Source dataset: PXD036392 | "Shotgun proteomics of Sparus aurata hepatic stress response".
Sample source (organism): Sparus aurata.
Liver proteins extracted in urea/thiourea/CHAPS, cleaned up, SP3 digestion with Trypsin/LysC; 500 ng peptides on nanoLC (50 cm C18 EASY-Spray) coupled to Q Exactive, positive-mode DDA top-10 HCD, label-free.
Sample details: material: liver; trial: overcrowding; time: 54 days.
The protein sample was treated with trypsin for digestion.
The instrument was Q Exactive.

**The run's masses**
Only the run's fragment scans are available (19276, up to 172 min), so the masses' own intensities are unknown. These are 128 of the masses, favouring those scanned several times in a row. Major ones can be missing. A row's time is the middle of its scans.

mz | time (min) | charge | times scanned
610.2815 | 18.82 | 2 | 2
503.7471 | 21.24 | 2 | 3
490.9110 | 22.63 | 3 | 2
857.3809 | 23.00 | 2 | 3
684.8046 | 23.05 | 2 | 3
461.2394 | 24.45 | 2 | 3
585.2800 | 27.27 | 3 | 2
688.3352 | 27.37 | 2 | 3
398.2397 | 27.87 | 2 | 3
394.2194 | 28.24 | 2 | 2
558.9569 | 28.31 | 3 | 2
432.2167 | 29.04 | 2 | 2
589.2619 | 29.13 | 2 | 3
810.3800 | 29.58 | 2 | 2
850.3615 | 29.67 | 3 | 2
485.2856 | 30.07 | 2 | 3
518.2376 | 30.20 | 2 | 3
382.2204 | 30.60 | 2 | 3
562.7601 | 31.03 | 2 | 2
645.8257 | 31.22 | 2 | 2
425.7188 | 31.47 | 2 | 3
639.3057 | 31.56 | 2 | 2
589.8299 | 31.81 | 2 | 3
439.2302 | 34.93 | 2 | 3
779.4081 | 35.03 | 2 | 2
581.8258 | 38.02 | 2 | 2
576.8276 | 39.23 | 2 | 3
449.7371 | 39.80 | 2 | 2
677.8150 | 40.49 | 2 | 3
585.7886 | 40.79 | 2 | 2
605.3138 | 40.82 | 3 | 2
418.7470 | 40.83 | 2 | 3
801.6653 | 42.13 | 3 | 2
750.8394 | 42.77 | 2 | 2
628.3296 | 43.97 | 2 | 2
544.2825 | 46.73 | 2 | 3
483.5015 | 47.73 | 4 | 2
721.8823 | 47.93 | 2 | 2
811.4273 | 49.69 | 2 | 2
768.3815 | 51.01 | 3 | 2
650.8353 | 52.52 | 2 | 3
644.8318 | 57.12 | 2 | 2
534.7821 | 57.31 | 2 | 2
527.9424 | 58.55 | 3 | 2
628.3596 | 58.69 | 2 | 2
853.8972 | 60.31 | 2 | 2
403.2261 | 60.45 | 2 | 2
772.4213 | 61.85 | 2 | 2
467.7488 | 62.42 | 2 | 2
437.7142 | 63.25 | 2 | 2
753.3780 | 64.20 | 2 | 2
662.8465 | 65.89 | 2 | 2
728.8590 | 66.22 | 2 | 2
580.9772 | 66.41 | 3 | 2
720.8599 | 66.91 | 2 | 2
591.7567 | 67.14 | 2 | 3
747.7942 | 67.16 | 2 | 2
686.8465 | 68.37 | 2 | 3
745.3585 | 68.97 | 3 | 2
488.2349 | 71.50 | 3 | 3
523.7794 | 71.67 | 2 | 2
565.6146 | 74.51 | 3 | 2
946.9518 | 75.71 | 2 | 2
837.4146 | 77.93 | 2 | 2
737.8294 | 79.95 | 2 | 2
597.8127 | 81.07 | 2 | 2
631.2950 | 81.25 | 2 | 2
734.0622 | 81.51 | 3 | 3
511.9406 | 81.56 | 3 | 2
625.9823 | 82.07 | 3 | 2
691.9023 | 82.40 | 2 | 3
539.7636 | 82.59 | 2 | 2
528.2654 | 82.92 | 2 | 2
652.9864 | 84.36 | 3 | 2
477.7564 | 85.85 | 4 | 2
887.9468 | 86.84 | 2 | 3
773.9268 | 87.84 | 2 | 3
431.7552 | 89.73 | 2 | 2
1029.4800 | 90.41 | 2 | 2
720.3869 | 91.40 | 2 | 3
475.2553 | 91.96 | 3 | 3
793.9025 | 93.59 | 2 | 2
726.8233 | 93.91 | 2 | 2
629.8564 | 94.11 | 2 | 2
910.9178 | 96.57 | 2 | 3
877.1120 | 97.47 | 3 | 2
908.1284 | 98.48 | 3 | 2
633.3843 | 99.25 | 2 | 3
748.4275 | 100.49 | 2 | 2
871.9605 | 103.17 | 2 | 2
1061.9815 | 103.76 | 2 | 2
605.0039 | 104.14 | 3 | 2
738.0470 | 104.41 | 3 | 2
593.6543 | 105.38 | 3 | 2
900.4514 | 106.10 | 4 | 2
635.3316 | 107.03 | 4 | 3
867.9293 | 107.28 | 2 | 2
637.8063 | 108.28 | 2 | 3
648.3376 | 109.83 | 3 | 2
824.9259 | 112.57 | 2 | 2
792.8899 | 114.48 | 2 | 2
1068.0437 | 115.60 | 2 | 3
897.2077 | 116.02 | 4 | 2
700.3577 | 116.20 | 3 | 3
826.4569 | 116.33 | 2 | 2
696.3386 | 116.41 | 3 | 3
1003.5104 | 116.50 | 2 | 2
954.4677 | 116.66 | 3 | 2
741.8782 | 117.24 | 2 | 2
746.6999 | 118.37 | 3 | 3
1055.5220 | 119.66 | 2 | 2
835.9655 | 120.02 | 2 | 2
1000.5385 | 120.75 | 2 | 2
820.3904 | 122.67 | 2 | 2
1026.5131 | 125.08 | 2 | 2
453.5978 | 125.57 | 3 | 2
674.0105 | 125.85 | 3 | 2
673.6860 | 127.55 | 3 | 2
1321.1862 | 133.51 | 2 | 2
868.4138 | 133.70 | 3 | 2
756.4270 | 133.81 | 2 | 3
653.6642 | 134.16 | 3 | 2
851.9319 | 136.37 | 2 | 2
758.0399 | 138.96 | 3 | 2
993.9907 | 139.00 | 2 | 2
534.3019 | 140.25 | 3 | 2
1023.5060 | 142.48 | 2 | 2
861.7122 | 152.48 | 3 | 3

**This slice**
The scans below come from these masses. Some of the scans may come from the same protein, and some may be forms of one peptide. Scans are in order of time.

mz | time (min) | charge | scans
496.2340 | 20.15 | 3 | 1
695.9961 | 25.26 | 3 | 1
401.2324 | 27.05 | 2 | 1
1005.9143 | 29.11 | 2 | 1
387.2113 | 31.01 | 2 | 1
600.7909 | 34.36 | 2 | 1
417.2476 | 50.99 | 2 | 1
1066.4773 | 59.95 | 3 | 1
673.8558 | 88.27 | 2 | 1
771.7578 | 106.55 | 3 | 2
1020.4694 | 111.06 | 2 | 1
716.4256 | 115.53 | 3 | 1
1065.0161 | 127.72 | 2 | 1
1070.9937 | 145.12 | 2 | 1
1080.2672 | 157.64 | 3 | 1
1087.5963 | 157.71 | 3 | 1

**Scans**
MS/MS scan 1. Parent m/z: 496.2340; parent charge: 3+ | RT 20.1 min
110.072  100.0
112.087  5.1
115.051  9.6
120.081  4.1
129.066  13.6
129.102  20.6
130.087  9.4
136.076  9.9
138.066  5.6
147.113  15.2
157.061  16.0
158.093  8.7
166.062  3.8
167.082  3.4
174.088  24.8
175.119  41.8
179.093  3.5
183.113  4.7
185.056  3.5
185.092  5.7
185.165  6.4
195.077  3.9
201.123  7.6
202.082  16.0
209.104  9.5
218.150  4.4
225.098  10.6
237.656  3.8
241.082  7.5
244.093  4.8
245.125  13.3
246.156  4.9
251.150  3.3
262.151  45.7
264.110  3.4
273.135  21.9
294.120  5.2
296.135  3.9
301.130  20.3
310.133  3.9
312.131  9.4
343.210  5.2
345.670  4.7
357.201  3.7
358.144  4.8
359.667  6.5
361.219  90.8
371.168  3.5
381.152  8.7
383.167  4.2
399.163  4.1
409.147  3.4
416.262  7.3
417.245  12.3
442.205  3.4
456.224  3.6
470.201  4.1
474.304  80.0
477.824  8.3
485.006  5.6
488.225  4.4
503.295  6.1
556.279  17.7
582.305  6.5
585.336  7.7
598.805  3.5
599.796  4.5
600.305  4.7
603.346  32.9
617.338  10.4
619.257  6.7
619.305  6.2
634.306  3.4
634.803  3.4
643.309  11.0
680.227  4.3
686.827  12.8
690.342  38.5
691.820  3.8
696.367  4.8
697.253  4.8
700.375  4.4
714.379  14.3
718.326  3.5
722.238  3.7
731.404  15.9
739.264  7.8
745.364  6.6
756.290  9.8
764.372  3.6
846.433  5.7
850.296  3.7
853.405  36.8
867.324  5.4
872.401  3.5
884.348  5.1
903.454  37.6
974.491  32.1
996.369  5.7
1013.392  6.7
Assigned peaks:
  175.119 y1
  262.151 y2
  361.219 y3
  474.304 y4
  237.656 y4++
  603.346 y5
  731.404 y6
  846.433 y7
  903.454 y8
  974.491 y9
  556.279 y10++
  599.796 y11++
  643.309 y12++
  686.827 y13++
  202.082 b2
  756.290 b8
  884.348 b9
  1013.392 b10
  158.093 y1-NH3
  245.125 y2-NH3
  343.210 y3-H2O
  585.336 y5-H2O
  714.379 y6-NH3
  357.201 y6-H2O++
  634.306 y12-H2O++
  634.803 y12-NH3++
  185.056 b2-NH3
  312.131 b7-H2O++
  739.264 b8-NH3
  867.324 b9-NH3
  996.369 b10-NH3
  174.088 a2
  129.066 internal-AG
  209.104 internal-HA
  225.098 internal-SH
  244.093 internal-DQ
  296.135 internal-SHA
  381.152 internal-HAGD
  383.167 internal-SSHA
  399.163 internal-SSSH
  110.072 immonium H
  112.087 immonium R-NH3
Sequence: NSSSHAGDQELVSR (99%)
Source protein: Eukaryotic translation elongation factor 1 delta a (guanine nucleotide exchange protein) (eef1da, A0A671VK19)

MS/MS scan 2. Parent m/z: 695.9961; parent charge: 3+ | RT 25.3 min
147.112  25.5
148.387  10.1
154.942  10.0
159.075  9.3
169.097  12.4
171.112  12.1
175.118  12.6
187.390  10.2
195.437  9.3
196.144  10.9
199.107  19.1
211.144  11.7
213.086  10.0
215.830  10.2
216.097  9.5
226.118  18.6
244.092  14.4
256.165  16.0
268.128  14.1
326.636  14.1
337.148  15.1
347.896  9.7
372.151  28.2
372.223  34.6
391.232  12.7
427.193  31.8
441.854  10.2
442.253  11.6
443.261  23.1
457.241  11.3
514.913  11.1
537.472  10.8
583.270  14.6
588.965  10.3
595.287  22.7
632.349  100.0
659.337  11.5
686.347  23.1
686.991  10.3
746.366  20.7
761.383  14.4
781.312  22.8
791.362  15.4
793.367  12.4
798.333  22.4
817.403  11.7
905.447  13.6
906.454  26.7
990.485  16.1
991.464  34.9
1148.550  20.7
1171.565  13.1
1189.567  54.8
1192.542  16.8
Assigned peaks:
  147.112 y1
  372.223 y3
  443.261 y4
  659.337 y6
  746.366 y7
  817.403 y8
  991.464 y10
  1189.567 y12
  595.287 y12++
  244.092 b2
  372.151 b3
  798.333 b7
  1171.565 y12-H2O
  781.312 b7-NH3
  216.097 a2
  427.193 internal-QPSN
Sequence: NEQPSNQVPTSSASSEAPQK (99%)
Source protein: Proteoglycan 4-like (LOC115566136, A0A671XEP0)

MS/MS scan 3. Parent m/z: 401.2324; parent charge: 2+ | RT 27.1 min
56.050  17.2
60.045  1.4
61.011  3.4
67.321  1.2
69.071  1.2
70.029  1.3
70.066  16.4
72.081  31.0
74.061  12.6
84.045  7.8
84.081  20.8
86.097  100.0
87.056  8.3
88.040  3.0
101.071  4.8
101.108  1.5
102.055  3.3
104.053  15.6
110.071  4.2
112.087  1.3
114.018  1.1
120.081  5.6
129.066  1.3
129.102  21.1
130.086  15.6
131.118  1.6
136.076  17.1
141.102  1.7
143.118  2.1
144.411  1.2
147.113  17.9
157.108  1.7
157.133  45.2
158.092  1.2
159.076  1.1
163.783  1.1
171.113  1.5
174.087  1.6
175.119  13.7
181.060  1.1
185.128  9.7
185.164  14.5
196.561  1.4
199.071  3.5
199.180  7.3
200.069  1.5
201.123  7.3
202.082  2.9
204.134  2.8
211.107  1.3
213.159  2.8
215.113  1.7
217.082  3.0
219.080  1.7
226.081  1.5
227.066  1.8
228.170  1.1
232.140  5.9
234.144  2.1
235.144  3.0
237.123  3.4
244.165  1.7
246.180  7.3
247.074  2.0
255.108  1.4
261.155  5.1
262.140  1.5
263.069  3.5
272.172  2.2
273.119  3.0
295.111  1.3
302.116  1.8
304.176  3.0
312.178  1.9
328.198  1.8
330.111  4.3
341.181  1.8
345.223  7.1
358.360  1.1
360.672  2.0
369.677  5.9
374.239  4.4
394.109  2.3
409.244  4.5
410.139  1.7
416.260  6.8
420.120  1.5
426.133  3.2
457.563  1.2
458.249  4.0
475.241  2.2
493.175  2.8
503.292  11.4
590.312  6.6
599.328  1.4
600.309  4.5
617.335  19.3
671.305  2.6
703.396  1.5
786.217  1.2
Assigned peaks:
  175.119 y1
  232.140 y2
  345.223 y3
  416.260 y4
  503.292 y5
  617.335 y6
  185.128 b2
  157.108 y1-H2O
  158.092 y1-NH3
  215.113 y2-NH3
  328.198 y3-NH3
  599.328 y6-H2O
  600.309 y6-NH3
  157.133 a2
  255.108 internal-NSA-H2O
  273.119 internal-NSA
  60.045 immonium S
  86.097 immonium L/I
  87.056 immonium N
  112.087 immonium R-NH3
Sequence: ALNSALGR (99%)
Source protein: Aminoacyl tRNA synthetase complex interacting multifunctional protein 2 (AIMP2, A0A671XE01)

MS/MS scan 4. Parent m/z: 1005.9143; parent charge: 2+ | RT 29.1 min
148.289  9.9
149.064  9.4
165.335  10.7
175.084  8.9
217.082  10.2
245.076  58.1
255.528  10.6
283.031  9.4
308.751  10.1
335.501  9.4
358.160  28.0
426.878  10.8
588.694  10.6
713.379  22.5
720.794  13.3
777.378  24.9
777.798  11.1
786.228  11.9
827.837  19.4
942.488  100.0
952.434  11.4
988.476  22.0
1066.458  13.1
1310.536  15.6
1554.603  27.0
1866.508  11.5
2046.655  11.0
Assigned peaks:
  1066.458 y9
  1310.536 y11
  1554.603 y13
  777.798 y13++
  245.076 b2
  358.160 b3
  217.082 a2
Sequence: DEIVDEEDDDESTRTDK (90%)
Source protein: Endoplasmin (HSP90B1, A0A671XH81)

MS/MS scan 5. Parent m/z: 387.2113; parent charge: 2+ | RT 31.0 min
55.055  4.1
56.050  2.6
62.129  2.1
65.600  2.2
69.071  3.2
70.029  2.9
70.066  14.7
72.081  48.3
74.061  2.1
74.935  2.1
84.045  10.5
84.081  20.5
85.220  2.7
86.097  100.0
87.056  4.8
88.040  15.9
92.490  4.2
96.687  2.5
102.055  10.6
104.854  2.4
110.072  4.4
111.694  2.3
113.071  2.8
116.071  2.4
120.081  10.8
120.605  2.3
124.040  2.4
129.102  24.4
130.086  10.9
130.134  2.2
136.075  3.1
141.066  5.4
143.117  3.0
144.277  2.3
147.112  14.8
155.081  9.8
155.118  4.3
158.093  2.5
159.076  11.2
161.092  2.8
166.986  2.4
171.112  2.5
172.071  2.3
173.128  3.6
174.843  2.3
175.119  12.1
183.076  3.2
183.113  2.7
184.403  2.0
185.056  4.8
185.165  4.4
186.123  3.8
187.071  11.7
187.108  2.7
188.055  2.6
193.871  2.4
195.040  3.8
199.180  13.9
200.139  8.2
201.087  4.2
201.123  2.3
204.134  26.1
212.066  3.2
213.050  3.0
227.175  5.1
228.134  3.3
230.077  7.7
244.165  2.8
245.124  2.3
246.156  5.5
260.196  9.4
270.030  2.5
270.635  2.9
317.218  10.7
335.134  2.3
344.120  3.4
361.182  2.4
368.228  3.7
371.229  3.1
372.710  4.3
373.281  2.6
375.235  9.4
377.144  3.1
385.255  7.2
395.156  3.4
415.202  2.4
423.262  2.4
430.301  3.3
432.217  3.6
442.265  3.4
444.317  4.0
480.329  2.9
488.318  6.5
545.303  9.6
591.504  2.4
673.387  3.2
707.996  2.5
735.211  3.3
Assigned peaks:
  147.112 y1
  204.134 y2
  317.218 y3
  430.301 y4
  230.077 b2
  344.120 b3
  129.102 y1-H2O
  130.086 y1-NH3
  186.123 y2-H2O
  187.108 y2-NH3
  212.066 b2-H2O
  213.050 b2-NH3
  88.040 a1
  84.081 immonium K-NH3
  86.097 immonium L/I
  87.056 immonium N
Sequence: DNNLLGK (30%); alternatively DNNILGK (30%)
Mass alone cannot separate the I and L versions.
Source protein: Heat shock protein 8 (HSPA8, A0A671U983), if the peptide is right

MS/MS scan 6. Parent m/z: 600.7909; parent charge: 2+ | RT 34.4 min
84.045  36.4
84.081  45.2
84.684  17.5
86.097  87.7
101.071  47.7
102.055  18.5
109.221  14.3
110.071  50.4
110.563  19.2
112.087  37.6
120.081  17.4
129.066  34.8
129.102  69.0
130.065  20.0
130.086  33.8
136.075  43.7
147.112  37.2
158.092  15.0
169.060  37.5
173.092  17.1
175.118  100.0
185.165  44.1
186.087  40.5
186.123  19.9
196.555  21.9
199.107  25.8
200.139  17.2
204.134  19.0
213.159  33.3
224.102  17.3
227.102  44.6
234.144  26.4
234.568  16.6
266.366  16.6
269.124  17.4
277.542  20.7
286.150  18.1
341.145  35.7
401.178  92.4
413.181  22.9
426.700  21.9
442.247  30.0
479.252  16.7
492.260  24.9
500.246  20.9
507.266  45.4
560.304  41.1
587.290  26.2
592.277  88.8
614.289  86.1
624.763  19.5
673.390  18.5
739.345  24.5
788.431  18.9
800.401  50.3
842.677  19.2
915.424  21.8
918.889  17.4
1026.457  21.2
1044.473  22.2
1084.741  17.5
Assigned peaks:
  175.118 y1
  587.290 y4
  800.401 y6
  915.424 y7
  1044.473 y8
  286.150 b2
  401.178 b3
  500.246 b4
  614.289 b5
  1026.457 b8
  158.092 y1-NH3
  269.124 b2-NH3
  592.277 parent-NH3++
  413.181 internal-PWE
  84.045 immonium E-H2O
  102.055 immonium E
  112.087 immonium R-NH3
Sequence: REDVNPWER (99%)
Source protein: Alpha-aminoadipic semialdehyde synthase, mitochondrial (AASS, A0A671V066)

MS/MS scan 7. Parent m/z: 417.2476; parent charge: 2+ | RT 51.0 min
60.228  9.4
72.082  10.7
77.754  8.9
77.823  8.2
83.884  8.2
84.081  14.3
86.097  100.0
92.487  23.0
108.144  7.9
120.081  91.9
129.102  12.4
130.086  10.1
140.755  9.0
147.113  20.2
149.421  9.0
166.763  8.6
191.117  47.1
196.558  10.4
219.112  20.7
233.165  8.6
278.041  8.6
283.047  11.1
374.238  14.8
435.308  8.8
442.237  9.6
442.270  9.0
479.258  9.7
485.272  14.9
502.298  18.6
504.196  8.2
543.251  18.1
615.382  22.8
Assigned peaks:
  147.113 y1
  374.238 y4
  502.298 y5
  615.382 y6
  219.112 b2
  129.102 y1-H2O
  130.086 y1-NH3
  485.272 y5-NH3
  191.117 a2
  84.081 immonium K-NH3
  86.097 immonium L/I
  120.081 immonium F
Sequence: AFLQGGLK (99%)
Source protein: long-chain-fatty-acid--CoA ligase (LOC115587047, A0A671VXI1)

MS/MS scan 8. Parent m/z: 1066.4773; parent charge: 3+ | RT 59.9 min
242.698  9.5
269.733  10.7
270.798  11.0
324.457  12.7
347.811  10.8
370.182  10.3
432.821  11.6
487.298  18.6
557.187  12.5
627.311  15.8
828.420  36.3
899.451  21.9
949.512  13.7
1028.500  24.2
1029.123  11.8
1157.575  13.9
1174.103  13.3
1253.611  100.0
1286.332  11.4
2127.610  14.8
Assigned peaks:
  487.298 y5
  828.420 y8
  899.451 y9
  1028.500 y10
  1253.611 y12
  627.311 y12++
  557.187 b5-H2O
Sequence: ESDQDPNQAASEGSEVTAQPQEAPEDAAVAR (60%)
Source protein: Pre-mRNA-processing factor 39-like (si:ch211-114c17.1, A0A671WGI9), if the peptide is right

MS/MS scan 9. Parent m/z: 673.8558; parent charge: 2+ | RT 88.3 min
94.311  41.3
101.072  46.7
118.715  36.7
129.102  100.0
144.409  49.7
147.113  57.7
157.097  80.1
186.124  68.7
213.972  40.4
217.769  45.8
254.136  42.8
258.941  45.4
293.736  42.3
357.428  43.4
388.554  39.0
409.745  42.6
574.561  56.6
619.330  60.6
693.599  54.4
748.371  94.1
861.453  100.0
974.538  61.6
Assigned peaks:
  147.113 y1
  619.330 y5
  748.371 y6
  861.453 y7
  974.538 y8
  157.097 b2
  129.102 a2
Sequence: VGTDILEEEITK (99%)
Source protein: Eukaryotic translation elongation factor 1 delta a (guanine nucleotide exchange protein) (eef1da, A0A671VK19)

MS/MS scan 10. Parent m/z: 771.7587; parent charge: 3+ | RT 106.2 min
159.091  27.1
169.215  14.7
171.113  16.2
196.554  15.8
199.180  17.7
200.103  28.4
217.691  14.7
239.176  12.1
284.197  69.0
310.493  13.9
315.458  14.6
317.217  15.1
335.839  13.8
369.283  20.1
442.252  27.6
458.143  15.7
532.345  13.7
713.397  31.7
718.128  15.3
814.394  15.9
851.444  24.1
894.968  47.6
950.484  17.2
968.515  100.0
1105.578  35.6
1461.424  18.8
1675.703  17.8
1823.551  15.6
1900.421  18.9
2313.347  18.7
Assigned peaks:
  713.397 y6
  968.515 y9
  1105.578 y10
  851.444 y16++
  894.968 y17++
  171.113 b2
  284.197 b3
  950.484 y18-NH3++
  159.091 immonium W
Sequence: LGLIQSEASPVLHPSAPPVSWK (90%)
Source protein: Alpha-aminoadipic semialdehyde synthase, mitochondrial (AASS, A0A671V066)

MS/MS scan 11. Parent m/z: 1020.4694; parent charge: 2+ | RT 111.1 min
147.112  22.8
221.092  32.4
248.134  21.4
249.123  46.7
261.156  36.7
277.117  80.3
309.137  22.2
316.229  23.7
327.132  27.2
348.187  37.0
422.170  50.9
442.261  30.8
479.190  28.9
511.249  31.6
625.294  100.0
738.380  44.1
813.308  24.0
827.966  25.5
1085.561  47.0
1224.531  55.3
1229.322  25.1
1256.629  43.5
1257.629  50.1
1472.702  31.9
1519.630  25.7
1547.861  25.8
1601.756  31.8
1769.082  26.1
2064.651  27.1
Assigned peaks:
  147.112 y1
  261.156 y2
  348.187 y3
  511.249 y4
  625.294 y5
  738.380 y6
  1085.561 y9
  1256.629 y11
  1472.702 y13
  277.117 b2
  422.170 b3-H2O
  479.190 b4-H2O
  249.123 a2
  221.092 internal-YG
  1257.629 y11 iso1
Sequence: EFYGASEGNFSLINYSNK (99%)
Source protein: long-chain-fatty-acid--CoA ligase (LOC115587047, A0A671VXI1)

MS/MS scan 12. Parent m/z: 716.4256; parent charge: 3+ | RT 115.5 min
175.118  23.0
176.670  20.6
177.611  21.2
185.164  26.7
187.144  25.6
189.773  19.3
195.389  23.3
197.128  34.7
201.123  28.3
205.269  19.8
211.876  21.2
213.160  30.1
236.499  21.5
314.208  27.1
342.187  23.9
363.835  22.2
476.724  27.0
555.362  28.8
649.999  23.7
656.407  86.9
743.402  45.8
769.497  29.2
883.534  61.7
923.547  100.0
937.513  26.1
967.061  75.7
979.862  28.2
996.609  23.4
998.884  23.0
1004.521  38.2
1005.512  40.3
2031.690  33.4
Assigned peaks:
  175.118 y1
  555.362 y5
  656.407 y6
  769.497 y7
  883.534 y8
  996.609 y9
  923.547 y17++
  967.061 y18++
  197.128 b2-H2O
  187.144 a2
  185.164 internal-VI-CO
  213.160 internal-VI
Sequence: LTSPEALRPSVINITGPLIR (90%)
Source protein: GCN1 activator of EIF2AK4 (GCN1, A0A671VTA2)

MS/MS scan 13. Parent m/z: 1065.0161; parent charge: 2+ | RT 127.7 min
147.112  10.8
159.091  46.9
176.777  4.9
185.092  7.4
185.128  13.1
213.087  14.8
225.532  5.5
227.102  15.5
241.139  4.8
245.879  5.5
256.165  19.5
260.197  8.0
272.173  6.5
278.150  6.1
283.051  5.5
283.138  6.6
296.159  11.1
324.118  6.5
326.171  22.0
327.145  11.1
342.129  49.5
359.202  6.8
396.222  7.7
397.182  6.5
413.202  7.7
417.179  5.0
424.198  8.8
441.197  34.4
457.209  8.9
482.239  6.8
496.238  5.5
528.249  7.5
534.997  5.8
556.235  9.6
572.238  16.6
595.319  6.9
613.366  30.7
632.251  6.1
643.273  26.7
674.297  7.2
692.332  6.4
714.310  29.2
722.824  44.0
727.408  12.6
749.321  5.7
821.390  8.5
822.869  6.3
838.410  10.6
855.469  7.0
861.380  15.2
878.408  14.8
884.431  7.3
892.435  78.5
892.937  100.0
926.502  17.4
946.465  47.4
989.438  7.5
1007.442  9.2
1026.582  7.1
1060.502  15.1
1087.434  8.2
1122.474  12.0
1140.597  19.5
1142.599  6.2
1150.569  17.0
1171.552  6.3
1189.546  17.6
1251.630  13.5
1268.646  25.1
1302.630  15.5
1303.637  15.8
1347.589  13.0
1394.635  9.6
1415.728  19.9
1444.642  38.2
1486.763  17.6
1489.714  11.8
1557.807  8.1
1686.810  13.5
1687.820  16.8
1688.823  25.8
Assigned peaks:
  147.112 y1
  613.366 y6
  727.408 y7
  855.469 y8
  926.502 y9
  1140.597 y11
  1268.646 y12
  1415.728 y13
  1486.763 y14
  1557.807 y15
  213.087 b2
  342.129 b3
  441.197 b4
  572.238 b5
  643.273 b6
  714.310 b7
  861.380 b8
  989.438 b9
  1251.630 y12-NH3
  324.118 b3-H2O
  1087.434 b10-NH3
  185.092 a2
  413.202 a4
  283.138 internal-NPA
  326.171 internal-PEV
  396.222 internal-PANI
  397.182 internal-NPAN
  457.209 internal-PEVM
  528.249 internal-PEVMA
Sequence: DPEVMAAFQDVAQNPANIAK (99%)
Source protein: ST13 Hsp70 interacting protein (st13, A0A671VZD4)
Likely co-fragmented peptide: DNSDFDLLTVSETANEPPQDEGNSFNSPR, 3+, precursor 1065.80. Ions: y2 272.173, y3 359.202, y7 821.390, y8 878.408, y10 1122.474, y12 1347.589, y13 1444.642

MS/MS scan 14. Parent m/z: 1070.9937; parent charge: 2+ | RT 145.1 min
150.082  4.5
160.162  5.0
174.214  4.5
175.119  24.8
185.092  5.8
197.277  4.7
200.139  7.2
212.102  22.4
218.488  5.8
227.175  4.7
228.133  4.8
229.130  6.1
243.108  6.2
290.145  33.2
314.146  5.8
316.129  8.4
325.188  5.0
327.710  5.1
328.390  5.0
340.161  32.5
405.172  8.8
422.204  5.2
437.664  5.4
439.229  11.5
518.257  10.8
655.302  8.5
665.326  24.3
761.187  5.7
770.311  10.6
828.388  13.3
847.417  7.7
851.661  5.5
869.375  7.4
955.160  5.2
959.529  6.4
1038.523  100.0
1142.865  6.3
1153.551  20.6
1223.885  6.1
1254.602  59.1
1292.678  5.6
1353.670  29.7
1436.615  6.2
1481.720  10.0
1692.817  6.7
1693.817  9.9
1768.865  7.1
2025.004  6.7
Assigned peaks:
  175.119 y1
  290.145 y2
  405.172 y3
  518.257 y4
  665.326 y5
  828.388 y6
  1038.523 y8
  1153.551 y9
  1254.602 y10
  1353.670 y11
  1481.720 y12
  1692.817 y14
  316.129 b3-H2O
  770.311 b7-H2O
  869.375 b8-H2O
  200.139 internal-QV-CO
  212.102 internal-PN
  228.133 internal-QV
  243.108 internal-NQ
  340.161 internal-PNQ
  439.229 internal-PNQV
  655.302 internal-PNQVTD
  1693.817 y14 iso1
Sequence: EGFDPNQVTDPLYFLDDR (99%)
Source protein: long-chain-fatty-acid--CoA ligase (LOC115587047, A0A671VXI1)

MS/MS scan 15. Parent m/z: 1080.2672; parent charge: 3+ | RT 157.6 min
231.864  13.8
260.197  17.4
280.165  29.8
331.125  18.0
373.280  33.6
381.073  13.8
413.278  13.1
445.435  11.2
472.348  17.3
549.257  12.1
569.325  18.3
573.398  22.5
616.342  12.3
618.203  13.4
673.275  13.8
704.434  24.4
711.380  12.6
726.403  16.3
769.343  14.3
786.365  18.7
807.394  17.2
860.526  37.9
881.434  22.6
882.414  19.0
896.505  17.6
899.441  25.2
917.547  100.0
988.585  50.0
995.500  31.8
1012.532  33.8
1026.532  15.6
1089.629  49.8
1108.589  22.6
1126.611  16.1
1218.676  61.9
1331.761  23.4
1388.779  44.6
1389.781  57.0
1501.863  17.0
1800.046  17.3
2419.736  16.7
Assigned peaks:
  260.197 y2
  373.280 y3
  472.348 y4
  573.398 y5
  704.434 y6
  860.526 y8
  917.547 y9
  988.585 y10
  1089.629 y11
  1218.676 y12
  1331.761 y13
  1388.779 y14
  1501.863 y15
  331.125 b3
  673.275 b6
  786.365 b7
  899.441 b8
  1012.532 b9
  769.343 b7-NH3
  881.434 b8-H2O
  882.414 b8-NH3
  995.500 b9-NH3
  1108.589 b10-NH3
  1389.781 y14 iso1
Sequence: SENVQDLLLLDVTPLSLGIETAGGVMTVLIK (99%)
Source protein: Heat shock protein 8 (HSPA8, A0A671U983)

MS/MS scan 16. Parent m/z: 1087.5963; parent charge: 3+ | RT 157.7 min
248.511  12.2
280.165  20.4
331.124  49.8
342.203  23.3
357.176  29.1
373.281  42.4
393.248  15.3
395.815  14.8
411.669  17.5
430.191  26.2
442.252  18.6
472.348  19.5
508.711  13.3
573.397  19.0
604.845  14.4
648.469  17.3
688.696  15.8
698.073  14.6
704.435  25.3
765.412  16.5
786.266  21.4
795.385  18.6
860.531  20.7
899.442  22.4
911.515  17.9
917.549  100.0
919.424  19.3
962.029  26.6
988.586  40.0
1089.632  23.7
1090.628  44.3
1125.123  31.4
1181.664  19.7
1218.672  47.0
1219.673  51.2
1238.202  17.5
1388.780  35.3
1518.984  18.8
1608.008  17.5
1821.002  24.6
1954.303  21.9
Against scan 15, this peptide measures about 21.99 Da heavier. Shared peaks include that scan's y5, y6, y8, y9, y10, y11, y12 and y14.
Assigned peaks:
  373.281 y3
  472.348 y4
  573.397 y5
  704.435 y6
  860.531 y8
  917.549 y9
  988.586 y10
  1089.632 y11
  1218.672 y12
  1388.780 y14
  1125.123 y22++
  1181.664 y23++
  1238.202 y24++
  331.124 b3
  430.191 b4
  899.442 b8
  393.248 y7-H2O++
  342.203 internal-DLL
  357.176 internal-QDL
  1219.673 y12 iso1
Sequence: SENVQDLLLLDVTPLSLGIETAGGVMTVLIK plus a sodium ion in place of a proton (+21.982 Da), site not determined (90%)
Source protein: Heat shock protein 8 (HSPA8, A0A671U983)

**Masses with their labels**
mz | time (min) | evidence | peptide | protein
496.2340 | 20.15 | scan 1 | NSSSHAGDQELVSR | eef1da
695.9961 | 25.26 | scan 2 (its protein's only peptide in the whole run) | NEQPSNQVPTSSASSEAPQK | Proteoglycan 4-like (A0A671XEP0) (rests on one peptide)
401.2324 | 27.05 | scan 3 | ALNSALGR | AIMP2
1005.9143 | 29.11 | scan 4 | DEIVDEEDDDESTRTDK | HSP90B1
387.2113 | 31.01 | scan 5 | DNNLLGK (only a guess) | HSPA8, if the peptide is right
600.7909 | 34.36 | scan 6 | REDVNPWER | AASS
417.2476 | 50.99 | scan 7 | AFLQGGLK | long-chain-fatty-acid--CoA ligase (A0A671VXI1)
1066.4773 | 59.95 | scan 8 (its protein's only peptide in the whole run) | ESDQDPNQAASEGSEVTAQPQEAPEDAAVAR (uncertain) | si:ch211-114c17.1, if the peptide is right (rests on one peptide)
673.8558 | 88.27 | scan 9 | VGTDILEEEITK | eef1da
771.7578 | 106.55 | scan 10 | LGLIQSEASPVLHPSAPPVSWK | AASS
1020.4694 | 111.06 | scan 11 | EFYGASEGNFSLINYSNK | long-chain-fatty-acid--CoA ligase (A0A671VXI1)
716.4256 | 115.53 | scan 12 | LTSPEALRPSVINITGPLIR | GCN1
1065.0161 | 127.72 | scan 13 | DPEVMAAFQDVAQNPANIAK | st13
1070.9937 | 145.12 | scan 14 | EGFDPNQVTDPLYFLDDR | long-chain-fatty-acid--CoA ligase (A0A671VXI1)
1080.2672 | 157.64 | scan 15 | SENVQDLLLLDVTPLSLGIETAGGVMTVLIK | HSPA8
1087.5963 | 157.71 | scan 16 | SENVQDLLLLDVTPLSLGIETAGGVMTVLIK plus a sodium ion in place of a proton (+21.982 Da), site not determined | HSPA8

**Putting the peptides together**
- Scans 1 and 9: 2 peptides of Eukaryotic translation elongation factor 1 delta a (guanine nucleotide exchange protein) (eef1da, A0A671VK19). These scans cover residues 257-270 and 429-440 of its 456 residues.
- Scans 6 and 10: 2 peptides of Alpha-aminoadipic semialdehyde synthase, mitochondrial (AASS, A0A671V066). These scans cover residues 33-41 and 744-765 of its 930 residues.
- Scans 7, 11 and 14: 3 peptides of long-chain-fatty-acid--CoA ligase (LOC115587047, A0A671VXI1). These scans cover residues 88-95, 352-369 and 575-592 of its 614 residues.